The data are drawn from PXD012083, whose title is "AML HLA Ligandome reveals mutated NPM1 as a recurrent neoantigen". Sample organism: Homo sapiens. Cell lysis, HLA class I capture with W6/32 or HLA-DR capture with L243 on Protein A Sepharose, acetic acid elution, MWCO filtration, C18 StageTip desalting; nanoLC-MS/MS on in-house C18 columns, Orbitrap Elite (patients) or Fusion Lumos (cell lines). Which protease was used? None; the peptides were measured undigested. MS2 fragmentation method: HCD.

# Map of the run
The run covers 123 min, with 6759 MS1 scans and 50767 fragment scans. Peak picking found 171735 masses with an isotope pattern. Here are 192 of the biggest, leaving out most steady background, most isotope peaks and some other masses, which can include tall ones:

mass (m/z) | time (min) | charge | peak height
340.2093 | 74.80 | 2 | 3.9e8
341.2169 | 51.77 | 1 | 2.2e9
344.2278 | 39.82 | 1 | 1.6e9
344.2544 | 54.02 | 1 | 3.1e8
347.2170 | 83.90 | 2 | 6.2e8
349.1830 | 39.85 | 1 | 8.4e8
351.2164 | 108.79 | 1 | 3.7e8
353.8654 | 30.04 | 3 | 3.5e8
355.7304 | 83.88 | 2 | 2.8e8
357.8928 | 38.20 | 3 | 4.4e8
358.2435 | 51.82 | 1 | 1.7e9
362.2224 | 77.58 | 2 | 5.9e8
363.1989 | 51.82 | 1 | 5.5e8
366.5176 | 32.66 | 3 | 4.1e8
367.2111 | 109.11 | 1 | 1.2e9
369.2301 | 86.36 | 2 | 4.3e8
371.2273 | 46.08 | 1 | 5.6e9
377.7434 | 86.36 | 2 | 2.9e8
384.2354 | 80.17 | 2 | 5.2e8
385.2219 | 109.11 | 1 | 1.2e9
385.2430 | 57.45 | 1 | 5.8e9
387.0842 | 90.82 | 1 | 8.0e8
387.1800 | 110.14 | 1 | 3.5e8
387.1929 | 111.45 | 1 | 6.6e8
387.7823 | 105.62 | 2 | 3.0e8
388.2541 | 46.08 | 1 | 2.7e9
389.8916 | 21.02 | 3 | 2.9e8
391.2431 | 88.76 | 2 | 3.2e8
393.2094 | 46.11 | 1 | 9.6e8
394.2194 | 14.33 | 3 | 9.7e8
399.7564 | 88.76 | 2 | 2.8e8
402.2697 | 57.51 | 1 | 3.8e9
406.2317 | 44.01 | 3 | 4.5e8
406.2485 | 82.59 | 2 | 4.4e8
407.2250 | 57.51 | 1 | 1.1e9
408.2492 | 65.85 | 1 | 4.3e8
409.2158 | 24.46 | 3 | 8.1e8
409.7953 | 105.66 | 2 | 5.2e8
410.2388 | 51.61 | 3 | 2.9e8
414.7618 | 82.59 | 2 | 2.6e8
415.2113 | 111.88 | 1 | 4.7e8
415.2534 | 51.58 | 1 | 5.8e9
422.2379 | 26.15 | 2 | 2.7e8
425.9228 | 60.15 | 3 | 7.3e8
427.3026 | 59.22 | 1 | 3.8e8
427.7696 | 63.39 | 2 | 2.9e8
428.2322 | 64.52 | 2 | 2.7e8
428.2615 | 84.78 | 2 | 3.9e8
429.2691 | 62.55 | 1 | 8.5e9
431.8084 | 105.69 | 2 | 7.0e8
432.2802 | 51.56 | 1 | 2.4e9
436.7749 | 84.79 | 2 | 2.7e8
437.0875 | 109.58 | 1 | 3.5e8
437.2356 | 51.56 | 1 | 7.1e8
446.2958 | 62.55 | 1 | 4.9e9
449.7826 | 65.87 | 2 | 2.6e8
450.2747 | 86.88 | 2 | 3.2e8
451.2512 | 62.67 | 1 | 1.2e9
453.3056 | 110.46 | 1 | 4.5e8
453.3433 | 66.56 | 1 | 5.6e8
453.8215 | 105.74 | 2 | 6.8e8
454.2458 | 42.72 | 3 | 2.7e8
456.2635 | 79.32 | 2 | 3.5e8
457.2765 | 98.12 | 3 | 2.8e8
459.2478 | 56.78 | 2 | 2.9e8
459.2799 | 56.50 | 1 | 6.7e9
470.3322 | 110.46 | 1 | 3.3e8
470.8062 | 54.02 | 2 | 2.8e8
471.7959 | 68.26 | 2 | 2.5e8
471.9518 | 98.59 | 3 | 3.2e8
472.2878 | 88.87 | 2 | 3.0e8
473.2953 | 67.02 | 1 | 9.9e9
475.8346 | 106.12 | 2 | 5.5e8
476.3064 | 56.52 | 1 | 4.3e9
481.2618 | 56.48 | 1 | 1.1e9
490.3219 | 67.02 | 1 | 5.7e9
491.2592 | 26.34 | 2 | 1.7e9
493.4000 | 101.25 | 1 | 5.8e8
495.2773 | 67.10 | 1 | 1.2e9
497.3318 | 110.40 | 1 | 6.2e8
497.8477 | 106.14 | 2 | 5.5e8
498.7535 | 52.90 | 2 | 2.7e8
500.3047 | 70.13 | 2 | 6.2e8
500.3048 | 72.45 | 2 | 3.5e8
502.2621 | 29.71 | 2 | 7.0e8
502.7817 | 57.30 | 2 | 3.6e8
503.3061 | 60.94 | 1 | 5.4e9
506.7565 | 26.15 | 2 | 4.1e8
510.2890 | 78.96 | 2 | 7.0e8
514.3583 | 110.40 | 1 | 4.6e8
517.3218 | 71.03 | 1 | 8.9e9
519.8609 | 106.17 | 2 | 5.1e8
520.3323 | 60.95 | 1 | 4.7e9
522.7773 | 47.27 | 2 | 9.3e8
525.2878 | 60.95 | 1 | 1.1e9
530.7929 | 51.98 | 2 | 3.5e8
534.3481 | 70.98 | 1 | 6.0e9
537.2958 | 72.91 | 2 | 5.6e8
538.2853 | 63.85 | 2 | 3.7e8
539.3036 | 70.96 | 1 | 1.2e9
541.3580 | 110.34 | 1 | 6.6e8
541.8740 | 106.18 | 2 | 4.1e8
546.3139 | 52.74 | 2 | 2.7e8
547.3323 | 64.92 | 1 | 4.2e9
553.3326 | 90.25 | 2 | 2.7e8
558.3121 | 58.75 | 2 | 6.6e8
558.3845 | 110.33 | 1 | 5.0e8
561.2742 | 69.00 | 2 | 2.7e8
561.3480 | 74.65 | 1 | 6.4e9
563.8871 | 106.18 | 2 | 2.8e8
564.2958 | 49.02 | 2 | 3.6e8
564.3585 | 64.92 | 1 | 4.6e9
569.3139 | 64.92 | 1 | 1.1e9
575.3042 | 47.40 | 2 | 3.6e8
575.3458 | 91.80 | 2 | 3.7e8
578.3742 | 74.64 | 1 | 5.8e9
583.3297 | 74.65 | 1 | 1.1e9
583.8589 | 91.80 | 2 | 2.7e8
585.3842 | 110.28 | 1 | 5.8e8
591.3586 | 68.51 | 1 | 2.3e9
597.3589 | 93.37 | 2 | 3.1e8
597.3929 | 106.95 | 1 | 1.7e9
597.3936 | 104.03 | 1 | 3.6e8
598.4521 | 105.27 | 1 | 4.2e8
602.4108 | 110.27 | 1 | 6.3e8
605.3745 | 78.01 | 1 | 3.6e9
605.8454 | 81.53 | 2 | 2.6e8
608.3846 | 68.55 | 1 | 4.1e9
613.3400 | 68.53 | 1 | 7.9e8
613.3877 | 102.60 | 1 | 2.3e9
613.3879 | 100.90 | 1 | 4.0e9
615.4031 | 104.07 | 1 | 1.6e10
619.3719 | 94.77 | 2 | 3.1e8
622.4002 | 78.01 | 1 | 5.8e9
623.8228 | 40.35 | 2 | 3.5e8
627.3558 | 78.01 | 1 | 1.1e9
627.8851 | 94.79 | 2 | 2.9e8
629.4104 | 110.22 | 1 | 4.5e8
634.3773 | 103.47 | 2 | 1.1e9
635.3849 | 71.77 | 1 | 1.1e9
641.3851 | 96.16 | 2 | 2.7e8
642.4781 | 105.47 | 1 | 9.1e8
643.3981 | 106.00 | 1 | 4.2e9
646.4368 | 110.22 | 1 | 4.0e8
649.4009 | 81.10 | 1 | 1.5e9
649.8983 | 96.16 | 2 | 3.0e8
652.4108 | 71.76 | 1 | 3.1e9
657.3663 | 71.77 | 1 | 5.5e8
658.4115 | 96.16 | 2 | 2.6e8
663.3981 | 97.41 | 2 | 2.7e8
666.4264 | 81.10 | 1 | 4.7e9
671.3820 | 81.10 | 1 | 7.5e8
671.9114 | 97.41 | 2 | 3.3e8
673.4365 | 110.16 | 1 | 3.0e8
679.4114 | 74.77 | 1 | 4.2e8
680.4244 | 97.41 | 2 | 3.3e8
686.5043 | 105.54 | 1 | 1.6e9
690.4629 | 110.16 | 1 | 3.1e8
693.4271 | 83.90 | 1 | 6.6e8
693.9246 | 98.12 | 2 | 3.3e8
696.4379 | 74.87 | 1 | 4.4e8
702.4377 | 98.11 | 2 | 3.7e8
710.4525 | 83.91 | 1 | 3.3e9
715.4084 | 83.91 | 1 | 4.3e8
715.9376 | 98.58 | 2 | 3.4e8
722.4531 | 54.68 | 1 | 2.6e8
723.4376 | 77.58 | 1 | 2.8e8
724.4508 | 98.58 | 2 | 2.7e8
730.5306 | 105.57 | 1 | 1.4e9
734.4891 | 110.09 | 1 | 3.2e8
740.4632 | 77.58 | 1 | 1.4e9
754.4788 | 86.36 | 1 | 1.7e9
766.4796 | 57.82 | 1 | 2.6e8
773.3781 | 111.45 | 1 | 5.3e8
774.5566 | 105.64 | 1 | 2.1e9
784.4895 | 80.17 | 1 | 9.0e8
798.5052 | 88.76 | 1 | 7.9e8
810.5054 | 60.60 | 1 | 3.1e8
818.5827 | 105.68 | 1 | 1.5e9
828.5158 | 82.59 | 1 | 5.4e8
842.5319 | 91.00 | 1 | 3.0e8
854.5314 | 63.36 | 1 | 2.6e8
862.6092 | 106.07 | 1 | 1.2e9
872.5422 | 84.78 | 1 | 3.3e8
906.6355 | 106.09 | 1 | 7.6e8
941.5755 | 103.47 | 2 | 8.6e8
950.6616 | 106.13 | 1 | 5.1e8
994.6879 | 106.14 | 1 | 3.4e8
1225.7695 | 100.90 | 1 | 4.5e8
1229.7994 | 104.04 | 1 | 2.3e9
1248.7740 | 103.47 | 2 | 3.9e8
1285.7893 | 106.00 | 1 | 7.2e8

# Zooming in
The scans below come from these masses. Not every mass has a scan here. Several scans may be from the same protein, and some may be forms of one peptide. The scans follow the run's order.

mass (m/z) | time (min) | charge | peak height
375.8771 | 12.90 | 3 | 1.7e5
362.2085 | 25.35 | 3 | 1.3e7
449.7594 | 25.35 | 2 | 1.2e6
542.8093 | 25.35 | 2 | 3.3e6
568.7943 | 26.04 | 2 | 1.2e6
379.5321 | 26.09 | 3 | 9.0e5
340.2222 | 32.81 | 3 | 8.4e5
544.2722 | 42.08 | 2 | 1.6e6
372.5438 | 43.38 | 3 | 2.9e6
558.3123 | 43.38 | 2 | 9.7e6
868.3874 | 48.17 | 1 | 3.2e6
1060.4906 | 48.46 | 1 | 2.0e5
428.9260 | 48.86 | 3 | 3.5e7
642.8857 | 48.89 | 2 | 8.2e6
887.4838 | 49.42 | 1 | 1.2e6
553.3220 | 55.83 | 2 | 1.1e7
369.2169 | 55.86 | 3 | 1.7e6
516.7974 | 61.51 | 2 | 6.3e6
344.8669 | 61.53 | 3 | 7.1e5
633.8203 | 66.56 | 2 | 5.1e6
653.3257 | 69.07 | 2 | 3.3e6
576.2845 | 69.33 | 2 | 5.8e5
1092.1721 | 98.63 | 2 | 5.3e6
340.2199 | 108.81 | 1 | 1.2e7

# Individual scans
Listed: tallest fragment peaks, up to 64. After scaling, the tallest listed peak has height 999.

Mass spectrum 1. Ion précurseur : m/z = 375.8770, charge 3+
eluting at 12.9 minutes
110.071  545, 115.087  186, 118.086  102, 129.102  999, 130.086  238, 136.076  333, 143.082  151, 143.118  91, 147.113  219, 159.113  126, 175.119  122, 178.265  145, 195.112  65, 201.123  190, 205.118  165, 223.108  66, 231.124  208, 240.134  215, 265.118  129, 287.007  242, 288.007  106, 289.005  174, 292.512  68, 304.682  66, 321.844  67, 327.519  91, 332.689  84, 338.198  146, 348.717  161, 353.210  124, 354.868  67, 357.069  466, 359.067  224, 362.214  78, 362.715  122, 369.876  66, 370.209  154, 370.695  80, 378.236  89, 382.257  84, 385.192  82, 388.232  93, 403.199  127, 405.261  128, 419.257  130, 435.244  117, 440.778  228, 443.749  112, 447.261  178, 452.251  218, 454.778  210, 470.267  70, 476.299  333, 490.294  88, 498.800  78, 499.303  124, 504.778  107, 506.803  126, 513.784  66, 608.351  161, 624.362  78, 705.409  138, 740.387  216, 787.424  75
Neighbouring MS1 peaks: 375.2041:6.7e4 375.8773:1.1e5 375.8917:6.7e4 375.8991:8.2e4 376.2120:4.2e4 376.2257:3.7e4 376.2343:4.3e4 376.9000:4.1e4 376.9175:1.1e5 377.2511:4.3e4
Peptide: (-17.03)-QKYPRKHSV [almost certain]
Peaks accounted for:
110.071  545 <immonium H>, 115.087  186 <?>, 118.086  102 <y1>, 129.102  999 <?>, 130.086  238 <?>, 136.076  333 <immonium Y>, 143.082  151 <?>, 143.118  91 <?>, 147.113  219 <?>, 159.113  126 <?>, 175.119  122 <?>, 178.265  145 <?>, 195.112  65 <?>, 201.123  190 <?>, 205.118  165 <y2>, 223.108  66 <b2-NH3>, 231.124  208 <?>, 240.134  215 <b2>, 265.118  129 <?>, 287.007  242 <?>, 288.007  106 <?>, 289.005  174 <?>, 292.512  68 <?>, 304.682  66 <y5-H2O²⁺>, 321.844  67 <?>, 327.519  91 <?>, 332.689  84 <?>, 338.198  146 <?>, 348.717  161 <?>, 353.210  124 <y6-H2O²⁺>, 354.868  67 <?>, 357.069  466 <?>, 359.067  224 <?>, 362.214  78 <y6²⁺>, 362.715  122 <?>, 369.876  66 <parent-H2O³⁺>, 370.209  154 <parent-NH3³⁺>, 370.695  80 <?>, 378.236  89 <?>, 382.257  84 <internal-PRK>, 385.192  82 <b3-H2O>, 388.232  93 <?>, 403.199  127 <b3>, 405.261  128 <?>, 419.257  130 <?>, 435.244  117 <?>, 440.778  228 <?>, 443.749  112 <y7²⁺>, 447.261  178 <?>, 452.251  218 <b7-H2O²⁺>, 454.778  210 <?>, 470.267  70 <y4>, 476.299  333 <?>, 490.294  88 <?>, 498.800  78 <y8-H2O²⁺>, 499.303  124 <?>, 504.778  107 <b8²⁺>, 506.803  126 <?>, 513.784  66 <?>, 608.351  161 <y5-H2O>, 624.362  78 <?>, 705.409  138 <y6-H2O>, 740.387  216 <?>, 787.424  75 <?>

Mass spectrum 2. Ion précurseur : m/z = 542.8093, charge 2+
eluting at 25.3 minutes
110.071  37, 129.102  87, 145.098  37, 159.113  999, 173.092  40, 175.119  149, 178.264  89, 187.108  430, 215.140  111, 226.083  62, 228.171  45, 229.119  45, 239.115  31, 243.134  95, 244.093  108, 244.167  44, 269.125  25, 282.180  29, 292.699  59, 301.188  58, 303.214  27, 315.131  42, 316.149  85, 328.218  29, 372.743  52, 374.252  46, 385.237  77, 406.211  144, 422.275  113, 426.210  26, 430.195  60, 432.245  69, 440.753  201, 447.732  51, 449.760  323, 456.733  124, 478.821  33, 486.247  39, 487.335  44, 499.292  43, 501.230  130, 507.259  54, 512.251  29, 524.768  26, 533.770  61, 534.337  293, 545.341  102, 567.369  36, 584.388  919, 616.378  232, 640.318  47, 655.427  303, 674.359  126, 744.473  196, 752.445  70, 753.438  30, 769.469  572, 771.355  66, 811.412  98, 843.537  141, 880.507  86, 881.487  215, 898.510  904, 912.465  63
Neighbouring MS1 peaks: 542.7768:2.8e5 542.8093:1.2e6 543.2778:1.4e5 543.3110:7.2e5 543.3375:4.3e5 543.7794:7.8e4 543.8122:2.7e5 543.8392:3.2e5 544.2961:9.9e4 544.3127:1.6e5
Peptide: SVENAPLAKR [almost certain]
Peaks accounted for:
110.071  37 <?>, 129.102  87 <?>, 145.098  37 <?>, 159.113  999 <a2>, 173.092  40 <?>, 175.119  149 <y1>, 178.264  89 <?>, 187.108  430 <b2>, 215.140  111 <?>, 226.083  62 <internal-EN-H2O>, 228.171  45 <?>, 229.119  45 <internal-VE>, 239.115  31 <?>, 243.134  95 <?>, 244.093  108 <internal-EN>, 244.167  44 <?>, 269.125  25 <?>, 282.180  29 <internal-APL>, 292.699  59 <y5²⁺>, 301.188  58 <?>, 303.214  27 <y2>, 315.131  42 <internal-ENA>, 316.149  85 <b3>, 328.218  29 <y6²⁺>, 372.743  52 <?>, 374.252  46 <y3>, 385.237  77 <y7²⁺>, 406.211  144 <?>, 422.275  113 <?>, 426.210  26 <?>, 430.195  60 <b4>, 432.245  69 <?>, 440.753  201 <y8-H2O²⁺>, 447.732  51 <?>, 449.760  323 <y8²⁺>, 456.733  124 <?>, 478.821  33 <?>, 486.247  39 <?>, 487.335  44 <y4>, 499.292  43 <y9²⁺>, 501.230  130 <b5>, 507.259  54 <?>, 512.251  29 <?>, 524.768  26 <?>, 533.770  61 <?>, 534.337  293 <?>, 545.341  102 <?>, 567.369  36 <y5-NH3>, 584.388  919 <y5>, 616.378  232 <?>, 640.318  47 <?>, 655.427  303 <y6>, 674.359  126 <?>, 744.473  196 <?>, 752.445  70 <y7-NH3>, 753.438  30 <?>, 769.469  572 <y7>, 771.355  66 <?>, 811.412  98 <?>, 843.537  141 <?>, 880.507  86 <y8-H2O>, 881.487  215 <y8-NH3>, 898.510  904 <y8>, 912.465  63 <?>

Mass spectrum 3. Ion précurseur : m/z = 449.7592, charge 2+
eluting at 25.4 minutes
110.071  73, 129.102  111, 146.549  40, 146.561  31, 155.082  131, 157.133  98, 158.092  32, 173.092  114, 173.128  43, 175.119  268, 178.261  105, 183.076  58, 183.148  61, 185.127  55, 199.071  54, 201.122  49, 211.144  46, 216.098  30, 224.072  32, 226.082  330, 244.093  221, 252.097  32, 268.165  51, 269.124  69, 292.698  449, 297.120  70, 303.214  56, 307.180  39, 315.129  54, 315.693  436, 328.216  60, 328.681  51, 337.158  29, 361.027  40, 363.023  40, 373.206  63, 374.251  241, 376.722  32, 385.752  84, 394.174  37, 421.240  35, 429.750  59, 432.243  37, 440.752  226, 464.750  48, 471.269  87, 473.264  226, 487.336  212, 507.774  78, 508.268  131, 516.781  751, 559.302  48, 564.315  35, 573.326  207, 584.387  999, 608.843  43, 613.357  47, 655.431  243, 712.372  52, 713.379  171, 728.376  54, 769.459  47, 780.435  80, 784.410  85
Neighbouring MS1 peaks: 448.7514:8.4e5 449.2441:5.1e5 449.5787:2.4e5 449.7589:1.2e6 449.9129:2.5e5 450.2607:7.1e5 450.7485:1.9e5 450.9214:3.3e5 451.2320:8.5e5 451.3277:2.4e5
Against scan 2, the neutral mass is about 186.10 Da lighter. Recurring here: scan 2's y1, y2, y3, y4, y5, y5²⁺, y6 and y6²⁺. Shifted by that mass: that scan's b4 to 244.093 (b2 here), b5 to 315.129 (b3 here).
Peptide: ENAPLAKR [almost certain]
Peaks accounted for:
110.071  73 <?>, 129.102  111 <?>, 146.549  40 <?>, 146.561  31 <?>, 155.082  131 <?>, 157.133  98 <internal-LA-CO>, 158.092  32 <y1-NH3>, 173.092  114 <?>, 173.128  43 <?>, 175.119  268 <y1>, 178.261  105 <?>, 183.076  58 <?>, 183.148  61 <internal-PL-CO>, 185.127  55 <internal-LA>, 199.071  54 <?>, 201.122  49 <?>, 211.144  46 <internal-PL>, 216.098  30 <a2>, 224.072  32 <?>, 226.082  330 <b2-H2O>, 244.093  221 <b2>, 252.097  32 <?>, 268.165  51 <?>, 269.124  69 <?>, 292.698  449 <y5²⁺>, 297.120  70 <b3-H2O>, 303.214  56 <y2>, 307.180  39 <?>, 315.129  54 <b3>, 315.693  436 <?>, 328.216  60 <y6²⁺>, 328.681  51 <?>, 337.158  29 <?>, 361.027  40 <?>, 363.023  40 <?>, 373.206  63 <?>, 374.251  241 <y3>, 376.722  32 <y7-NH3²⁺>, 385.752  84 <?>, 394.174  37 <b4-H2O>, 421.240  35 <?>, 429.750  59 <?>, 432.243  37 <?>, 440.752  226 <parent-H2O²⁺>, 464.750  48 <?>, 471.269  87 <?>, 473.264  226 <?>, 487.336  212 <y4>, 507.774  78 <?>, 508.268  131 <?>, 516.781  751 <?>, 559.302  48 <?>, 564.315  35 <?>, 573.326  207 <?>, 584.387  999 <y5>, 608.843  43 <?>, 613.357  47 <?>, 655.431  243 <y6>, 712.372  52 <?>, 713.379  171 <?>, 728.376  54 <?>, 769.459  47 <?>, 780.435  80 <?>, 784.410  85 <?>

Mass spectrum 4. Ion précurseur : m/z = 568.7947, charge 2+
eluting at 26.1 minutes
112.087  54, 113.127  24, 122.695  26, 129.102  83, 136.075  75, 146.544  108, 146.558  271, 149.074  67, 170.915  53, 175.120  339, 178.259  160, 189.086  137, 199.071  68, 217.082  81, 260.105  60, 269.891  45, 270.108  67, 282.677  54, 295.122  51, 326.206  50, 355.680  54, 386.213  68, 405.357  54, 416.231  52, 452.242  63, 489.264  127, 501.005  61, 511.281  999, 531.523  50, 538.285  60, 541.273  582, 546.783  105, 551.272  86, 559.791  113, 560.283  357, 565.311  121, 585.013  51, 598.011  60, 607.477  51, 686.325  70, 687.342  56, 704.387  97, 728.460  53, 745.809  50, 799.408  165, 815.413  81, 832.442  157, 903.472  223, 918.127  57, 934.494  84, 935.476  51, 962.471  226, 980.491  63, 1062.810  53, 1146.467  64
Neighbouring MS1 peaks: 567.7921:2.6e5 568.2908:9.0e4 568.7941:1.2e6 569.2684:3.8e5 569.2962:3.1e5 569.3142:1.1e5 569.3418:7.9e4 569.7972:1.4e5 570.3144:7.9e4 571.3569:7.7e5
Peptide: DTAQRNLYR [almost certain]
Peaks accounted for:
112.087  54 <immonium R-NH3>, 113.127  24 <?>, 122.695  26 <?>, 129.102  83 <?>, 136.075  75 <immonium Y>, 146.544  108 <?>, 146.558  271 <?>, 149.074  67 <?>, 170.915  53 <?>, 175.120  339 <y1>, 178.259  160 <?>, 189.086  137 <a2>, 199.071  68 <b2-H2O>, 217.082  81 <b2>, 260.105  60 <?>, 269.891  45 <?>, 270.108  67 <b3-H2O>, 282.677  54 <?>, 295.122  51 <?>, 326.206  50 <?>, 355.680  54 <?>, 386.213  68 <?>, 405.357  54 <?>, 416.231  52 <?>, 452.242  63 <y7-NH3²⁺>, 489.264  127 <?>, 501.005  61 <?>, 511.281  999 <y8²⁺>, 531.523  50 <?>, 538.285  60 <?>, 541.273  582 <?>, 546.783  105 <?>, 551.272  86 <?>, 559.791  113 <parent-H2O²⁺>, 560.283  357 <parent-NH3²⁺>, 565.311  121 <y4>, 585.013  51 <?>, 598.011  60 <?>, 607.477  51 <?>, 686.325  70 <b6>, 687.342  56 <?>, 704.387  97 <y5-NH3>, 728.460  53 <?>, 745.809  50 <?>, 799.408  165 <b7>, 815.413  81 <?>, 832.442  157 <y6-NH3>, 903.472  223 <?>, 918.127  57 <?>, 934.494  84 <?>, 935.476  51 <?>, 962.471  226 <b8>, 980.491  63 <?>, 1062.810  53 <?>, 1146.467  64 <?>

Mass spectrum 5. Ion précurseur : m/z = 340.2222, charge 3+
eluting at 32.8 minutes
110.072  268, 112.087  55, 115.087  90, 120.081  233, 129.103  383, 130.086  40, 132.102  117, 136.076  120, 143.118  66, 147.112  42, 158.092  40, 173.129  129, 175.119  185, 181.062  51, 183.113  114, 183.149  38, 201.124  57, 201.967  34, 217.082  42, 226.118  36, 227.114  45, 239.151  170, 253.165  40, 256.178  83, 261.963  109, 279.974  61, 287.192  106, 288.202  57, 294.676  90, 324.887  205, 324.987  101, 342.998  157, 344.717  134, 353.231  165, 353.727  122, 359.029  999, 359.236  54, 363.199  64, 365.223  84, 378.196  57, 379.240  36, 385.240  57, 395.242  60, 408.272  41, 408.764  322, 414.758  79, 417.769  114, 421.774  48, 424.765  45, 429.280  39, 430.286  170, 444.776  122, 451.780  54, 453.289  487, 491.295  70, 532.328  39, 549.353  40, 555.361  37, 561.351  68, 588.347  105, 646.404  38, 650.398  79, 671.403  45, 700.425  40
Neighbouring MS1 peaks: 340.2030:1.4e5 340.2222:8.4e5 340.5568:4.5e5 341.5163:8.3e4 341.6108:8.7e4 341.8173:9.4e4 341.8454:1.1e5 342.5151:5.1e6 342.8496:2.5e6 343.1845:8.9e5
Peptide: VRLYRKAL [almost certain]
Peaks accounted for:
110.072  268 <?>, 112.087  55 <immonium R-NH3>, 115.087  90 <?>, 120.081  233 <b2-NH3²⁺>, 129.103  383 <?>, 130.086  40 <?>, 132.102  117 <y1>, 136.076  120 <immonium Y>, 143.118  66 <?>, 147.112  42 <?>, 158.092  40 <?>, 173.129  129 <?>, 175.119  185 <?>, 181.062  51 <?>, 183.113  114 <?>, 183.149  38 <?>, 201.124  57 <?>, 201.967  34 <?>, 217.082  42 <?>, 226.118  36 <?>, 227.114  45 <?>, 239.151  170 <b2-NH3>, 253.165  40 <?>, 256.178  83 <b2>, 261.963  109 <?>, 279.974  61 <?>, 287.192  106 <?>, 288.202  57 <?>, 294.676  90 <?>, 324.887  205 <?>, 324.987  101 <?>, 342.998  157 <?>, 344.717  134 <b5²⁺>, 353.231  165 <?>, 353.727  122 <?>, 359.029  999 <?>, 359.236  54 <?>, 363.199  64 <?>, 365.223  84 <?>, 378.196  57 <?>, 379.240  36 <?>, 385.240  57 <?>, 395.242  60 <?>, 408.272  41 <?>, 408.764  322 <b6²⁺>, 414.758  79 <?>, 417.769  114 <?>, 421.774  48 <?>, 424.765  45 <?>, 429.280  39 <?>, 430.286  170 <?>, 444.776  122 <?>, 451.780  54 <y7-NH3²⁺>, 453.289  487 <?>, 491.295  70 <?>, 532.328  39 <b4>, 549.353  40 <?>, 555.361  37 <?>, 561.351  68 <?>, 588.347  105 <?>, 646.404  38 <?>, 650.398  79 <y5>, 671.403  45 <b5-NH3>, 700.425  40 <?>

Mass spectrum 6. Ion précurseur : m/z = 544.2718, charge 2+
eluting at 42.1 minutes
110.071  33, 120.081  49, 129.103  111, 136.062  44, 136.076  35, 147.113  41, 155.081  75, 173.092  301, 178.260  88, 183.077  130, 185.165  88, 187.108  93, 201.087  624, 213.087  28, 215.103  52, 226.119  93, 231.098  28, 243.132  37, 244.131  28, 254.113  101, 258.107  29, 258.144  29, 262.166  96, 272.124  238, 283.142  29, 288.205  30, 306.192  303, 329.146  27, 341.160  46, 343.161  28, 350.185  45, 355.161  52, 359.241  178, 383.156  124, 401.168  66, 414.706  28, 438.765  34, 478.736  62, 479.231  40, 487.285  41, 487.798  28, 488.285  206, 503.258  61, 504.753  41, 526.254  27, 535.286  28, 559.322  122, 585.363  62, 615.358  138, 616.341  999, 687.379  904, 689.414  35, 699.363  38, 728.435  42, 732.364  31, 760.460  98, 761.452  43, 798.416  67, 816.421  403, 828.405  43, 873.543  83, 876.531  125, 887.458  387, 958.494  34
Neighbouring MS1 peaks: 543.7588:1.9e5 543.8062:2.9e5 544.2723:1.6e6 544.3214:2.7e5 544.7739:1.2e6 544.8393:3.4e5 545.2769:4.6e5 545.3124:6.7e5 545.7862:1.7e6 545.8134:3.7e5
Peptide: EAAEAGAEARL [almost certain]
Peaks accounted for:
110.071  33 <?>, 120.081  49 <?>, 129.103  111 <?>, 136.062  44 <?>, 136.076  35 <?>, 147.113  41 <?>, 155.081  75 <?>, 173.092  301 <a2>, 178.260  88 <?>, 183.077  130 <b2-H2O>, 185.165  88 <?>, 187.108  93 <?>, 201.087  624 <b2>, 213.087  28 <?>, 215.103  52 <?>, 226.119  93 <?>, 231.098  28 <?>, 243.132  37 <?>, 244.131  28 <a3>, 254.113  101 <b3-H2O>, 258.107  29 <internal-EAG>, 258.144  29 <?>, 262.166  96 <?>, 272.124  238 <b3>, 283.142  29 <?>, 288.205  30 <y2>, 306.192  303 <?>, 329.146  27 <internal-AEAG>, 341.160  46 <?>, 343.161  28 <internal-AAEA>, 350.185  45 <?>, 355.161  52 <?>, 359.241  178 <y3>, 383.156  124 <b4-H2O>, 401.168  66 <b4>, 414.706  28 <?>, 438.765  34 <?>, 478.736  62 <?>, 479.231  40 <?>, 487.285  41 <?>, 487.798  28 <?>, 488.285  206 <y4>, 503.258  61 <?>, 504.753  41 <?>, 526.254  27 <?>, 535.286  28 <?>, 559.322  122 <y5>, 585.363  62 <?>, 615.358  138 <?>, 616.341  999 <y6>, 687.379  904 <y7>, 689.414  35 <?>, 699.363  38 <?>, 728.435  42 <?>, 732.364  31 <?>, 760.460  98 <?>, 761.452  43 <?>, 798.416  67 <y8-H2O>, 816.421  403 <y8>, 828.405  43 <?>, 873.543  83 <?>, 876.531  125 <?>, 887.458  387 <y9>, 958.494  34 <y10>

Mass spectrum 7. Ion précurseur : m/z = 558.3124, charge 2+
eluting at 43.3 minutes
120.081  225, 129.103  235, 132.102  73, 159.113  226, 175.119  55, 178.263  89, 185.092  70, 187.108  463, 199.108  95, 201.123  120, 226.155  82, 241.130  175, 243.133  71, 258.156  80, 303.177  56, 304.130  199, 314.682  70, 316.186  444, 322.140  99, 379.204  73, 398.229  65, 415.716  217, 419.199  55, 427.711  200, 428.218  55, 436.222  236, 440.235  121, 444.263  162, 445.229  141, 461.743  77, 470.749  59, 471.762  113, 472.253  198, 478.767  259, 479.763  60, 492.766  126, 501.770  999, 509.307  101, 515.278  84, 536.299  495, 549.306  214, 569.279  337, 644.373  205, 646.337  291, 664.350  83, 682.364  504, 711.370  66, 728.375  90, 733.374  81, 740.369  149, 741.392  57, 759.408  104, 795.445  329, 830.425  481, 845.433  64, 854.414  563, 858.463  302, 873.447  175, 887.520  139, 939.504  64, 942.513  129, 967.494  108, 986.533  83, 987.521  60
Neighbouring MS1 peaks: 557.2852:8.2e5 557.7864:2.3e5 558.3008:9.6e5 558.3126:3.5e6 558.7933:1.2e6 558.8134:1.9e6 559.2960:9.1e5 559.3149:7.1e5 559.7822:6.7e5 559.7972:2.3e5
Peptide: TRVDRENIL [almost certain]
Peaks accounted for:
120.081  225 <?>, 129.103  235 <?>, 132.102  73 <y1>, 159.113  226 <?>, 175.119  55 <?>, 178.263  89 <?>, 185.092  70 <?>, 187.108  463 <?>, 199.108  95 <?>, 201.123  120 <?>, 226.155  82 <?>, 241.130  175 <b2-NH3>, 243.133  71 <?>, 258.156  80 <b2>, 303.177  56 <?>, 304.130  199 <?>, 314.682  70 <b5²⁺>, 316.186  444 <?>, 322.140  99 <?>, 379.204  73 <b6²⁺>, 398.229  65 <?>, 415.716  217 <?>, 419.199  55 <?>, 427.711  200 <b7-NH3²⁺>, 428.218  55 <?>, 436.222  236 <b7²⁺>, 440.235  121 <?>, 444.263  162 <?>, 445.229  141 <?>, 461.743  77 <?>, 470.749  59 <?>, 471.762  113 <?>, 472.253  198 <b4>, 478.767  259 <?>, 479.763  60 <?>, 492.766  126 <b8²⁺>, 501.770  999 <?>, 509.307  101 <?>, 515.278  84 <?>, 536.299  495 <?>, 549.306  214 <parent-H2O²⁺>, 569.279  337 <?>, 644.373  205 <y5>, 646.337  291 <?>, 664.350  83 <?>, 682.364  504 <?>, 711.370  66 <?>, 728.375  90 <?>, 733.374  81 <?>, 740.369  149 <b6-NH3>, 741.392  57 <y6-H2O>, 759.408  104 <y6>, 795.445  329 <?>, 830.425  481 <?>, 845.433  64 <?>, 854.414  563 <b7-NH3>, 858.463  302 <y7>, 873.447  175 <?>, 887.520  139 <?>, 939.504  64 <?>, 942.513  129 <?>, 967.494  108 <b8-NH3>, 986.533  83 <?>, 987.521  60 <?>

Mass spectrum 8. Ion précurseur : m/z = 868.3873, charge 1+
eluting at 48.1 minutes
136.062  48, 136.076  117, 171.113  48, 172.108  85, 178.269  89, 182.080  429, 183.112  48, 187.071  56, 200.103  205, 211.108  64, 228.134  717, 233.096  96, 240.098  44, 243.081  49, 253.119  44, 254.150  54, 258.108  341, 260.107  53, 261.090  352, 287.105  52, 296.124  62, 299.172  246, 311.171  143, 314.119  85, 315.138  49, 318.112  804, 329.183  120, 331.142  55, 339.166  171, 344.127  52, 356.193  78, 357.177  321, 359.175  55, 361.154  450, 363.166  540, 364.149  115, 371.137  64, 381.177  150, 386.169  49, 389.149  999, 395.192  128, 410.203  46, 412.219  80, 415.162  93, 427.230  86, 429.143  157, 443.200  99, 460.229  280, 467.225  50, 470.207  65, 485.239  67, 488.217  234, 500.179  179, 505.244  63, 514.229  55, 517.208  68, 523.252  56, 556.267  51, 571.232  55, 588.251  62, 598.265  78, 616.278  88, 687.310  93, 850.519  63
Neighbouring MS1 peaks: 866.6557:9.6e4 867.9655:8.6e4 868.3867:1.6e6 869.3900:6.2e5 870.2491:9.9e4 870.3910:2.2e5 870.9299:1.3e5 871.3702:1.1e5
Peptide: MEGAVQAY [almost certain]
Peaks accounted for:
136.062  48 <?>, 136.076  117 <immonium Y>, 171.113  48 <?>, 172.108  85 <?>, 178.269  89 <?>, 182.080  429 <y1>, 183.112  48 <?>, 187.071  56 <?>, 200.103  205 <?>, 211.108  64 <?>, 228.134  717 <internal-GAV>, 233.096  96 <a2>, 240.098  44 <internal-EGA-H2O>, 243.081  49 <?>, 253.119  44 <y2>, 254.150  54 <?>, 258.108  341 <internal-EGA>, 260.107  53 <?>, 261.090  352 <b2>, 287.105  52 <?>, 296.124  62 <?>, 299.172  246 <internal-AVQ>, 311.171  143 <?>, 314.119  85 <?>, 315.138  49 <?>, 318.112  804 <b3>, 329.183  120 <?>, 331.142  55 <?>, 339.166  171 <?>, 344.127  52 <?>, 356.193  78 <internal-GAVQ>, 357.177  321 <internal-EGAV>, 359.175  55 <?>, 361.154  450 <a4>, 363.166  540 <y3-H2O>, 364.149  115 <?>, 371.137  64 <b4-H2O>, 381.177  150 <y3>, 386.169  49 <?>, 389.149  999 <b4>, 395.192  128 <?>, 410.203  46 <?>, 412.219  80 <?>, 415.162  93 <?>, 427.230  86 <?>, 429.143  157 <?>, 443.200  99 <?>, 460.229  280 <?>, 467.225  50 <?>, 470.207  65 <b5-H2O>, 485.239  67 <?>, 488.217  234 <b5>, 500.179  179 <?>, 505.244  63 <?>, 514.229  55 <?>, 517.208  68 <?>, 523.252  56 <?>, 556.267  51 <?>, 571.232  55 <?>, 588.251  62 <?>, 598.265  78 <b6-H2O>, 616.278  88 <b6>, 687.310  93 <b7>, 850.519  63 <?>

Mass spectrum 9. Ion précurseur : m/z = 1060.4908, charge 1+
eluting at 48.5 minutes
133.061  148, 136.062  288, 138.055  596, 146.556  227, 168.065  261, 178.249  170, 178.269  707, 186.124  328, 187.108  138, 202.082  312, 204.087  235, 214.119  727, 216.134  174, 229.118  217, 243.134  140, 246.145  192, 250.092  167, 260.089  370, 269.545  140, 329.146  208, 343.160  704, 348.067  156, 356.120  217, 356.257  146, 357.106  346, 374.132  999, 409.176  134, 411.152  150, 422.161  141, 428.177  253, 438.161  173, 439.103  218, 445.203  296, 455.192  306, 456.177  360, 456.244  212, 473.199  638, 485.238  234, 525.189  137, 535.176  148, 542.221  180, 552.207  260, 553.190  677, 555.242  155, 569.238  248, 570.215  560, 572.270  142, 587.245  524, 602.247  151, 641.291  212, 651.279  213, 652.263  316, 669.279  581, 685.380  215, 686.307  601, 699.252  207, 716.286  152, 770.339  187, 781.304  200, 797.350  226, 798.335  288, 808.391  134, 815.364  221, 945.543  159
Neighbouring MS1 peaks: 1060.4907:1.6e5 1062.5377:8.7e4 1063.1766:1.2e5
Peptide: NSGDVNVEIN [almost certain]
Peaks accounted for:
133.061  148 <y1>, 136.062  288 <?>, 138.055  596 <?>, 146.556  227 <?>, 168.065  261 <?>, 178.249  170 <?>, 178.269  707 <?>, 186.124  328 <?>, 187.108  138 <?>, 202.082  312 <b2>, 204.087  235 <?>, 214.119  727 <?>, 216.134  174 <?>, 229.118  217 <?>, 243.134  140 <?>, 246.145  192 <y2>, 250.092  167 <?>, 260.089  370 <internal-SGD>, 269.545  140 <?>, 329.146  208 <internal-DVN>, 343.160  704 <internal-NVE>, 348.067  156 <?>, 356.120  217 <?>, 356.257  146 <?>, 357.106  346 <?>, 374.132  999 <b4>, 409.176  134 <?>, 411.152  150 <?>, 422.161  141 <?>, 428.177  253 <?>, 438.161  173 <?>, 439.103  218 <?>, 445.203  296 <a5>, 455.192  306 <b5-H2O>, 456.177  360 <b5-NH3>, 456.244  212 <y4-H2O>, 473.199  638 <b5>, 485.238  234 <?>, 525.189  137 <?>, 535.176  148 <?>, 542.221  180 <?>, 552.207  260 <?>, 553.190  677 <?>, 555.242  155 <?>, 569.238  248 <b6-H2O>, 570.215  560 <b6-NH3>, 572.270  142 <?>, 587.245  524 <b6>, 602.247  151 <?>, 641.291  212 <?>, 651.279  213 <?>, 652.263  316 <?>, 669.279  581 <b7-NH3>, 685.380  215 <?>, 686.307  601 <b7>, 699.252  207 <?>, 716.286  152 <?>, 770.339  187 <?>, 781.304  200 <?>, 797.350  226 <b8-H2O>, 798.335  288 <b8-NH3>, 808.391  134 <?>, 815.364  221 <b8>, 945.543  159 <?>

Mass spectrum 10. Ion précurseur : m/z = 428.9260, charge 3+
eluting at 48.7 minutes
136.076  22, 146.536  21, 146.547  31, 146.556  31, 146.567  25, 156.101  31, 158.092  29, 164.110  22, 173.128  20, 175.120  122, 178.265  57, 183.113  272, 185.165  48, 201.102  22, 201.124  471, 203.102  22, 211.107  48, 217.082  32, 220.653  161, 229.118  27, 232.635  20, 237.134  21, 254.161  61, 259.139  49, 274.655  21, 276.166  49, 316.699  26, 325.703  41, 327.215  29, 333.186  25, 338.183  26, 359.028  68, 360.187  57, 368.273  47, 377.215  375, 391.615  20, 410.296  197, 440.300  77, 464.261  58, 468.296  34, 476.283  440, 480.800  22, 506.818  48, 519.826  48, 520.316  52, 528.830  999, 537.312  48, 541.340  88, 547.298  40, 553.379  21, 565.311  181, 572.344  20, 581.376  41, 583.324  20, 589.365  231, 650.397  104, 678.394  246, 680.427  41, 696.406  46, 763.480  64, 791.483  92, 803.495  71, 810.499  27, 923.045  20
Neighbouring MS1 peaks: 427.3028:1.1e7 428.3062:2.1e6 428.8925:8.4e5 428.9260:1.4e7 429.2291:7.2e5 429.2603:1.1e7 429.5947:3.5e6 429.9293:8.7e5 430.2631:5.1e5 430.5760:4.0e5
Peptide: EVPRTIIVTTR [almost certain]
Peaks accounted for:
136.076  22 <?>, 146.536  21 <?>, 146.547  31 <?>, 146.556  31 <?>, 146.567  25 <?>, 156.101  31 <?>, 158.092  29 <y1-NH3>, 164.110  22 <?>, 173.128  20 <?>, 175.120  122 <y1>, 178.265  57 <?>, 183.113  272 <?>, 185.165  48 <?>, 201.102  22 <?>, 201.124  471 <a2>, 203.102  22 <internal-TT>, 211.107  48 <b2-H2O>, 217.082  32 <?>, 220.653  161 <?>, 229.118  27 <b2>, 232.635  20 <b4-H2O²⁺>, 237.134  21 <?>, 254.161  61 <internal-PR>, 259.139  49 <y2-NH3>, 274.655  21 <?>, 276.166  49 <y2>, 316.699  26 <?>, 325.703  41 <?>, 327.215  29 <?>, 333.186  25 <?>, 338.183  26 <?>, 359.028  68 <?>, 360.187  57 <y3-NH3>, 368.273  47 <?>, 377.215  375 <y3>, 391.615  20 <?>, 410.296  197 <?>, 440.300  77 <?>, 464.261  58 <b4-H2O>, 468.296  34 <internal-PRTI>, 476.283  440 <y4>, 480.800  22 <?>, 506.818  48 <?>, 519.826  48 <y9-H2O²⁺>, 520.316  52 <y9-NH3²⁺>, 528.830  999 <y9²⁺>, 537.312  48 <?>, 541.340  88 <?>, 547.298  40 <?>, 553.379  21 <?>, 565.311  181 <b5-H2O>, 572.344  20 <y5-NH3>, 581.376  41 <internal-PRTII>, 583.324  20 <b5>, 589.365  231 <y5>, 650.397  104 <?>, 678.394  246 <b6-H2O>, 680.427  41 <?>, 696.406  46 <b6>, 763.480  64 <?>, 791.483  92 <b7-H2O>, 803.495  71 <y7>, 810.499  27 <?>, 923.045  20 <?>

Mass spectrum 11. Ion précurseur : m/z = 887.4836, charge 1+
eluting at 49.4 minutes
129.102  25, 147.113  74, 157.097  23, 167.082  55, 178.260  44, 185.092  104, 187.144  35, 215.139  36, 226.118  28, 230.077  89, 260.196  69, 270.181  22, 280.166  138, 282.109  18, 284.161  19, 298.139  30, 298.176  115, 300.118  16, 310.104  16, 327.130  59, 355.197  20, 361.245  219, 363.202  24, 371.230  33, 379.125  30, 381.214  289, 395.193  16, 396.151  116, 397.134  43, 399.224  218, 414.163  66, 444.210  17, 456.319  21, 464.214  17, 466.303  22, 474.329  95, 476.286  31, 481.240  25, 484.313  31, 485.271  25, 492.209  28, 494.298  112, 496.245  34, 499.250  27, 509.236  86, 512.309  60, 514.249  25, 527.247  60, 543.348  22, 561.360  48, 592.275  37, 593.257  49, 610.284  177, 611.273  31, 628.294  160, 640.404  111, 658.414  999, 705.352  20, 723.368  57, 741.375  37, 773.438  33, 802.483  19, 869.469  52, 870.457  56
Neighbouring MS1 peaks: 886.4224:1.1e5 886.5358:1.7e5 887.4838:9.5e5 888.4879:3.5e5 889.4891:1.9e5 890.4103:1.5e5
Peptide: NDPSLTIK [almost certain]
Peaks accounted for:
129.102  25 <y1-H2O>, 147.113  74 <y1>, 157.097  23 <internal-PS-CO>, 167.082  55 <internal-PS-H2O>, 178.260  44 <?>, 185.092  104 <internal-PS>, 187.144  35 <internal-LT-CO>, 215.139  36 <internal-LT>, 226.118  28 <?>, 230.077  89 <b2>, 260.196  69 <y2>, 270.181  22 <?>, 280.166  138 <internal-PSL-H2O>, 282.109  18 <internal-DPS-H2O>, 284.161  19 <?>, 298.139  30 <?>, 298.176  115 <internal-PSL>, 300.118  16 <internal-DPS>, 310.104  16 <?>, 327.130  59 <b3>, 355.197  20 <?>, 361.245  219 <y3>, 363.202  24 <?>, 371.230  33 <?>, 379.125  30 <?>, 381.214  289 <?>, 395.193  16 <?>, 396.151  116 <b4-H2O>, 397.134  43 <b4-NH3>, 399.224  218 <internal-PSLT>, 414.163  66 <b4>, 444.210  17 <?>, 456.319  21 <y4-H2O>, 464.214  17 <?>, 466.303  22 <?>, 474.329  95 <y4>, 476.286  31 <?>, 481.240  25 <?>, 484.313  31 <?>, 485.271  25 <?>, 492.209  28 <?>, 494.298  112 <?>, 496.245  34 <?>, 499.250  27 <a5>, 509.236  86 <b5-H2O>, 512.309  60 <internal-PSLTI>, 514.249  25 <?>, 527.247  60 <b5>, 543.348  22 <y5-H2O>, 561.360  48 <y5>, 592.275  37 <?>, 593.257  49 <?>, 610.284  177 <b6-H2O>, 611.273  31 <b6-NH3>, 628.294  160 <b6>, 640.404  111 <y6-H2O>, 658.414  999 <y6>, 705.352  20 <?>, 723.368  57 <b7-H2O>, 741.375  37 <b7>, 773.438  33 <y7>, 802.483  19 <?>, 869.469  52 <parent-H2O>, 870.457  56 <parent-NH3>

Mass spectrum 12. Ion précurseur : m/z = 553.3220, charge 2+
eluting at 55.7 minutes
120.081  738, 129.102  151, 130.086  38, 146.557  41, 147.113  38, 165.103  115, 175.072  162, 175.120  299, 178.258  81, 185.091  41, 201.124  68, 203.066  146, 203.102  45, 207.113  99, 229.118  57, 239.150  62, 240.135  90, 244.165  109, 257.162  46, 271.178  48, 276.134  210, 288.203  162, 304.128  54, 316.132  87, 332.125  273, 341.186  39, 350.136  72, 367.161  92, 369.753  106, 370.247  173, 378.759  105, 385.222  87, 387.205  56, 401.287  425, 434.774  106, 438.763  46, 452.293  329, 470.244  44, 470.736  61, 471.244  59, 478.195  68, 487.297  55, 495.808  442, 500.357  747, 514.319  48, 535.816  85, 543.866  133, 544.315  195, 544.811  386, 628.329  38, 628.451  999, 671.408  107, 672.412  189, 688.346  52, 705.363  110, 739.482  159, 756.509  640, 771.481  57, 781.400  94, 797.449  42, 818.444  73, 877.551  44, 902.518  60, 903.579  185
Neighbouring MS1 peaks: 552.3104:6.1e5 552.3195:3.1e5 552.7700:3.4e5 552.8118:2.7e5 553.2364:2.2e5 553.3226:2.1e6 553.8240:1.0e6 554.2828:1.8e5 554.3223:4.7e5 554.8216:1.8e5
Peptide: DSFQKVILR [highly likely]; alternatively DSFQKVLLR [less likely]
Peaks accounted for (first sequence):
120.081  738 <immonium F>, 129.102  151 <?>, 130.086  38 <?>, 146.557  41 <?>, 147.113  38 <?>, 165.103  115 <?>, 175.072  162 <a2>, 175.120  299 <y1>, 178.258  81 <?>, 185.091  41 <?>, 201.124  68 <?>, 203.066  146 <b2>, 203.102  45 <?>, 207.113  99 <?>, 229.118  57 <?>, 239.150  62 <?>, 240.135  90 <?>, 244.165  109 <?>, 257.162  46 <internal-QK>, 271.178  48 <y2-NH3>, 276.134  210 <internal-FQ>, 288.203  162 <y2>, 304.128  54 <?>, 316.132  87 <?>, 332.125  273 <b3-H2O>, 341.186  39 <?>, 350.136  72 <b3>, 367.161  92 <?>, 369.753  106 <?>, 370.247  173 <y6-NH3²⁺>, 378.759  105 <y6²⁺>, 385.222  87 <?>, 387.205  56 <?>, 401.287  425 <y3>, 434.774  106 <?>, 438.763  46 <?>, 452.293  329 <y7²⁺>, 470.244  44 <?>, 470.736  61 <?>, 471.244  59 <?>, 478.195  68 <b4>, 487.297  55 <y8-NH3²⁺>, 495.808  442 <y8²⁺>, 500.357  747 <y4>, 514.319  48 <?>, 535.816  85 <?>, 543.866  133 <?>, 544.315  195 <parent-H2O²⁺>, 544.811  386 <parent-NH3²⁺>, 628.329  38 <?>, 628.451  999 <y5>, 671.408  107 <?>, 672.412  189 <?>, 688.346  52 <?>, 705.363  110 <b6>, 739.482  159 <y6-NH3>, 756.509  640 <y6>, 771.481  57 <?>, 781.400  94 <?>, 797.449  42 <?>, 818.444  73 <b7>, 877.551  44 <?>, 902.518  60 <?>, 903.579  185 <y7>

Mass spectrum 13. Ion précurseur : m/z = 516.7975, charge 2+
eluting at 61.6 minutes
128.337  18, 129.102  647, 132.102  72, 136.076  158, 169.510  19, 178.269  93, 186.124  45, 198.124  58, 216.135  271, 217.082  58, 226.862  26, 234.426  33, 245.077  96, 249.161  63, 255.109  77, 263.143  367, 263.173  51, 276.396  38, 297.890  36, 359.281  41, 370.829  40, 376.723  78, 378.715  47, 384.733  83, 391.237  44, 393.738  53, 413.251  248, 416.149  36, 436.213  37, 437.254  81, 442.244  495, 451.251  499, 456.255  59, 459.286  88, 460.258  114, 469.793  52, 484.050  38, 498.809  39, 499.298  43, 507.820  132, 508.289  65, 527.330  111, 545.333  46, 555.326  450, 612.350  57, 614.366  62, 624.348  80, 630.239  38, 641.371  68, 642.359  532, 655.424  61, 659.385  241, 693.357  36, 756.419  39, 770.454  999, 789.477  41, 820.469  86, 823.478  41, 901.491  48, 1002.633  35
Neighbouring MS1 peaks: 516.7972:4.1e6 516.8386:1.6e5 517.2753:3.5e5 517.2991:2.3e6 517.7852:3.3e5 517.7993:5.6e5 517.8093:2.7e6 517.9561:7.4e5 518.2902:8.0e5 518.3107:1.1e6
Peptide: DRLAVSKML [almost certain]
Peaks accounted for:
128.337  18 <?>, 129.102  647 <?>, 132.102  72 <y1>, 136.076  158 <?>, 169.510  19 <?>, 178.269  93 <?>, 186.124  45 <?>, 198.124  58 <internal-SK-H2O>, 216.135  271 <internal-SK>, 217.082  58 <?>, 226.862  26 <?>, 234.426  33 <?>, 245.077  96 <?>, 249.161  63 <?>, 255.109  77 <b2-NH3>, 263.143  367 <y2>, 263.173  51 <?>, 276.396  38 <?>, 297.890  36 <?>, 359.281  41 <?>, 370.829  40 <?>, 376.723  78 <b7-H2O²⁺>, 378.715  47 <?>, 384.733  83 <?>, 391.237  44 <y3>, 393.738  53 <?>, 413.251  248 <?>, 416.149  36 <?>, 436.213  37 <?>, 437.254  81 <?>, 442.244  495 <b8-H2O²⁺>, 451.251  499 <b8²⁺>, 456.255  59 <b4>, 459.286  88 <y8²⁺>, 460.258  114 <y4-H2O>, 469.793  52 <?>, 484.050  38 <?>, 498.809  39 <?>, 499.298  43 <?>, 507.820  132 <?>, 508.289  65 <parent-NH3²⁺>, 527.330  111 <a5>, 545.333  46 <?>, 555.326  450 <b5>, 612.350  57 <?>, 614.366  62 <a6>, 624.348  80 <b6-H2O>, 630.239  38 <?>, 641.371  68 <?>, 642.359  532 <b6>, 655.424  61 <?>, 659.385  241 <?>, 693.357  36 <?>, 756.419  39 <?>, 770.454  999 <b7>, 789.477  41 <?>, 820.469  86 <?>, 823.478  41 <?>, 901.491  48 <b8>, 1002.633  35 <?>

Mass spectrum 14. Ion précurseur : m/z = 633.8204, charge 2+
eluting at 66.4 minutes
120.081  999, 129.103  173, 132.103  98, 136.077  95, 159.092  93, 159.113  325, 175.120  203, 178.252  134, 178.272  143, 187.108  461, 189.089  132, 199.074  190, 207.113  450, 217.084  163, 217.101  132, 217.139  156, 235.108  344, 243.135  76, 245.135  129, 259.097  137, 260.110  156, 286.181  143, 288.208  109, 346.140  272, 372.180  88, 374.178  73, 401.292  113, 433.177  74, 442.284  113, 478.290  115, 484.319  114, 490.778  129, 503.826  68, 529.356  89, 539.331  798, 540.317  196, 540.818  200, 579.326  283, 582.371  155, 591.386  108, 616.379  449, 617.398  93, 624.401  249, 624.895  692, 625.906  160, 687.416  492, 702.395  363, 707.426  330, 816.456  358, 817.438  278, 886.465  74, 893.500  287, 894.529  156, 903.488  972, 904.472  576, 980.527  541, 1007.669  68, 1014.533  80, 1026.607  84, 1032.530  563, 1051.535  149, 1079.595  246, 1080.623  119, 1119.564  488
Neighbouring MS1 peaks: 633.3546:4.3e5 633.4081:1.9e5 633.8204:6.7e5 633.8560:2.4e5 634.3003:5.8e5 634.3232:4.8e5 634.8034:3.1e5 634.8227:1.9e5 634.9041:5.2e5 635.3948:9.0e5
Peptide: FSESEASQILR [almost certain]
Peaks accounted for:
120.081  999 <immonium F>, 129.103  173 <?>, 132.103  98 <?>, 136.077  95 <?>, 159.092  93 <?>, 159.113  325 <?>, 175.120  203 <y1>, 178.252  134 <?>, 178.272  143 <?>, 187.108  461 <?>, 189.089  132 <?>, 199.074  190 <?>, 207.113  450 <a2>, 217.084  163 <?>, 217.101  132 <b2-H2O>, 217.139  156 <?>, 235.108  344 <b2>, 243.135  76 <?>, 245.135  129 <?>, 259.097  137 <?>, 260.110  156 <?>, 286.181  143 <?>, 288.208  109 <y2>, 346.140  272 <b3-H2O>, 372.180  88 <?>, 374.178  73 <?>, 401.292  113 <y3>, 433.177  74 <b4-H2O>, 442.284  113 <?>, 478.290  115 <?>, 484.319  114 <?>, 490.778  129 <?>, 503.826  68 <?>, 529.356  89 <y4>, 539.331  798 <?>, 540.317  196 <?>, 540.818  200 <?>, 579.326  283 <?>, 582.371  155 <?>, 591.386  108 <?>, 616.379  449 <y5>, 617.398  93 <?>, 624.401  249 <?>, 624.895  692 <?>, 625.906  160 <?>, 687.416  492 <y6>, 702.395  363 <?>, 707.426  330 <?>, 816.456  358 <y7>, 817.438  278 <?>, 886.465  74 <y8-NH3>, 893.500  287 <?>, 894.529  156 <?>, 903.488  972 <y8>, 904.472  576 <?>, 980.527  541 <?>, 1007.669  68 <?>, 1014.533  80 <y9-H2O>, 1026.607  84 <?>, 1032.530  563 <y9>, 1051.535  149 <?>, 1079.595  246 <?>, 1080.623  119 <?>, 1119.564  488 <y10>
Probably mixed in: SVVSWKTGVFR, charge 2, m/z 633.35; its peaks: 187.108 -> b2; 579.326 -> y5; 707.426 -> y6; 893.500 -> y7; 980.527 -> y8; 1079.595 -> y9

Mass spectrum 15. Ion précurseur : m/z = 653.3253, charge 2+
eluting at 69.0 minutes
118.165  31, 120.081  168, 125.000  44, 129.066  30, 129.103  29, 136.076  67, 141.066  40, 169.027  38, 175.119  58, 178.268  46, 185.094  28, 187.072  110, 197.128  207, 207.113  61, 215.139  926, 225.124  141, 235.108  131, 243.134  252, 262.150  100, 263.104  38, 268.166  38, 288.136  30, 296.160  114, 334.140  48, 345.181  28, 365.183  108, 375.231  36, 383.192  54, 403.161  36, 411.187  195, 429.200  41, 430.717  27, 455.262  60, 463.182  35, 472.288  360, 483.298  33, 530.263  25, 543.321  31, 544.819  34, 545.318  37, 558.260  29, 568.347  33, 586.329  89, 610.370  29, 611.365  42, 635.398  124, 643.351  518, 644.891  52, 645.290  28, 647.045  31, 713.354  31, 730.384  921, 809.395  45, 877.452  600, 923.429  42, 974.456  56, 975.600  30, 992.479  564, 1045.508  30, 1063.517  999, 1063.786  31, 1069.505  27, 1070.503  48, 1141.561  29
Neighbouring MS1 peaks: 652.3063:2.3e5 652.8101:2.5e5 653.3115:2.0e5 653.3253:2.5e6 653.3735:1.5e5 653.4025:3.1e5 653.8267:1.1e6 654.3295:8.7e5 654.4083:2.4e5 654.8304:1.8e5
Peptide: EIADFSGNPLSR [almost certain]
Peaks accounted for:
118.165  31 <?>, 120.081  168 <immonium F>, 125.000  44 <?>, 129.066  30 <?>, 129.103  29 <?>, 136.076  67 <?>, 141.066  40 <?>, 169.027  38 <?>, 175.119  58 <y1>, 178.268  46 <?>, 185.094  28 <?>, 187.072  110 <internal-AD>, 197.128  207 <?>, 207.113  61 <internal-FS-CO>, 215.139  926 <a2>, 225.124  141 <b2-H2O>, 235.108  131 <internal-FS>, 243.134  252 <b2>, 262.150  100 <y2>, 263.104  38 <internal-DF>, 268.166  38 <?>, 288.136  30 <?>, 296.160  114 <b3-H2O>, 334.140  48 <internal-ADF>, 345.181  28 <?>, 365.183  108 <?>, 375.231  36 <y3>, 383.192  54 <?>, 403.161  36 <?>, 411.187  195 <b4-H2O>, 429.200  41 <b4>, 430.717  27 <y8-NH3²⁺>, 455.262  60 <y4-NH3>, 463.182  35 <?>, 472.288  360 <y4>, 483.298  33 <?>, 530.263  25 <?>, 543.321  31 <?>, 544.819  34 <?>, 545.318  37 <?>, 558.260  29 <b5-H2O>, 568.347  33 <?>, 586.329  89 <y5>, 610.370  29 <?>, 611.365  42 <?>, 635.398  124 <?>, 643.351  518 <y6>, 644.891  52 <?>, 645.290  28 <b6-H2O>, 647.045  31 <?>, 713.354  31 <y7-NH3>, 730.384  921 <y7>, 809.395  45 <?>, 877.452  600 <y8>, 923.429  42 <?>, 974.456  56 <?>, 975.600  30 <?>, 992.479  564 <y9>, 1045.508  30 <y10-H2O>, 1063.517  999 <y10>, 1063.786  31 <?>, 1069.505  27 <?>, 1070.503  48 <?>, 1141.561  29 <?>

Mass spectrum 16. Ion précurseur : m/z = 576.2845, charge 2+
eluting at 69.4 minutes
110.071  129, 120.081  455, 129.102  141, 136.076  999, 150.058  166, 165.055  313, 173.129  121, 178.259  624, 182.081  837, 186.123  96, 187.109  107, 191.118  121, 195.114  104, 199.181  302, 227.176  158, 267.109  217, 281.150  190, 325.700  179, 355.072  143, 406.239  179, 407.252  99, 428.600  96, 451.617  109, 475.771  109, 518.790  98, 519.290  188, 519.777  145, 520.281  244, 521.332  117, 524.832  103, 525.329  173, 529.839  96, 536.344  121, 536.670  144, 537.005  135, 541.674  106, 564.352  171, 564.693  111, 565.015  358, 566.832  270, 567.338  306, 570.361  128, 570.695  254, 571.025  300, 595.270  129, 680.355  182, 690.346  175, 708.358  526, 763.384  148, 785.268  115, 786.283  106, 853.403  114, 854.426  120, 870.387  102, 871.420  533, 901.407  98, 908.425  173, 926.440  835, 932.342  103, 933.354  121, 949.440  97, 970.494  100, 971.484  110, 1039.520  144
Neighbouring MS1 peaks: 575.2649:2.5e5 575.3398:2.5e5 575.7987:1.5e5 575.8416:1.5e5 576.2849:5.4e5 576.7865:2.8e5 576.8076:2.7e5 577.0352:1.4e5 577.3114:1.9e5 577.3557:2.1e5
Peptide: KESYSIYVY [almost certain]
Peaks accounted for:
110.071  129 <?>, 120.081  455 <?>, 129.102  141 <?>, 136.076  999 <immonium Y>, 150.058  166 <?>, 165.055  313 <?>, 173.129  121 <?>, 178.259  624 <?>, 182.081  837 <y1>, 186.123  96 <?>, 187.109  107 <?>, 191.118  121 <?>, 195.114  104 <?>, 199.181  302 <?>, 227.176  158 <?>, 267.109  217 <?>, 281.150  190 <y2>, 325.700  179 <?>, 355.072  143 <?>, 406.239  179 <?>, 407.252  99 <?>, 428.600  96 <?>, 451.617  109 <?>, 475.771  109 <?>, 518.790  98 <?>, 519.290  188 <?>, 519.777  145 <?>, 520.281  244 <?>, 521.332  117 <?>, 524.832  103 <?>, 525.329  173 <?>, 529.839  96 <?>, 536.344  121 <?>, 536.670  144 <?>, 537.005  135 <?>, 541.674  106 <?>, 564.352  171 <?>, 564.693  111 <?>, 565.015  358 <?>, 566.832  270 <?>, 567.338  306 <?>, 570.361  128 <?>, 570.695  254 <?>, 571.025  300 <?>, 595.270  129 <b5>, 680.355  182 <?>, 690.346  175 <b6-H2O>, 708.358  526 <b6>, 763.384  148 <?>, 785.268  115 <?>, 786.283  106 <?>, 853.403  114 <b7-H2O>, 854.426  120 <?>, 870.387  102 <?>, 871.420  533 <b7>, 901.407  98 <?>, 908.425  173 <?>, 926.440  835 <?>, 932.342  103 <?>, 933.354  121 <?>, 949.440  97 <?>, 970.494  100 <b8>, 971.484  110 <?>, 1039.520  144 <?>

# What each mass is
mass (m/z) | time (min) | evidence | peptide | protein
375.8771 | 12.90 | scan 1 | (-17.03)-QKYPRKHSV | COPG2
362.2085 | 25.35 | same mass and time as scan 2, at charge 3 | SVENAPLAKR | RPS6KA4
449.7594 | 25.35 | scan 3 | ENAPLAKR | RPS6KA4
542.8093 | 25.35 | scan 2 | SVENAPLAKR | RPS6KA4
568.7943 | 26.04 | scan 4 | DTAQRNLYR | ZNF92 (or a close relative)
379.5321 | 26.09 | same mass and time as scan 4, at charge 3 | DTAQRNLYR | ZNF92 (or a close relative)
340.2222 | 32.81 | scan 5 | VRLYRKAL | OGT
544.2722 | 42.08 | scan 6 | EAAEAGAEARL | SCRIB
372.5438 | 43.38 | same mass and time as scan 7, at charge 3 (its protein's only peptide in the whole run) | TRVDRENIL | C7orf25 (rests on one peptide)
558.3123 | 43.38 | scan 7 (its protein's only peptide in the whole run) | TRVDRENIL | C7orf25 (rests on one peptide)
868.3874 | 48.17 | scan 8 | MEGAVQAY | OGT
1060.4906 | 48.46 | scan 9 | NSGDVNVEIN | KRT9 (or a close relative), a contaminant
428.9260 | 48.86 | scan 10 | EVPRTIIVTTR | OGT
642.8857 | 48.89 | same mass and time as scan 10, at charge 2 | EVPRTIIVTTR | OGT
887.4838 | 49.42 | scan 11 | NDPSLTIK | MT-CO2
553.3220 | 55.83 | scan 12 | DSFQKVILR | ZNF92 (or a close relative)
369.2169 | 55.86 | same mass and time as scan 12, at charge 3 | DSFQKVILR | ZNF92 (or a close relative)
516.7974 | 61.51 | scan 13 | DRLAVSKML | COPG2
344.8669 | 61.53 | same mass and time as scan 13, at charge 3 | DRLAVSKML | COPG2
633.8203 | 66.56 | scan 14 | FSESEASQILR | RPS6KA4
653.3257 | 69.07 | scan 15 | EIADFSGNPLSR | SCRIB
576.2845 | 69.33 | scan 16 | KESYSIYVY | H2BC17 (or a close relative)
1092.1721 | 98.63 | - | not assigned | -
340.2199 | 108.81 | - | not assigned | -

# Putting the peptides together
- Scans 1 and 13: 2 peptides of Coatomer subunit gamma-2 (COPG2, Q9UBF2). These scans cover residues 207-215 and 388-396 of its 871 residues.
- Scans 2, 3 and 14: 3 peptides of Ribosomal protein S6 kinase alpha-4 (RPS6KA4, O75676). These scans cover residues 501-511 and 721-730 of its 772 residues.
- Scans 4 and 12: 2 peptides of Zinc finger protein 92 (ZNF92, Q03936). These scans cover residues 22-30 and 93-101 of its 586 residues. Each could also come from a close relative.
- Scans 5, 8 and 10: 3 peptides of UDP-N-acetylglucosamine--peptide N-acetylglucosaminyltransferase 110 kDa subunit (OGT, O15294). These scans cover residues 139-146, 347-354 and 822-832 of its 1046 residues.
- Scans 6 and 15: 2 peptides of Protein scribble homolog (SCRIB, Q14160). These scans cover residues 108-119 and 1406-1416 of its 1655 residues.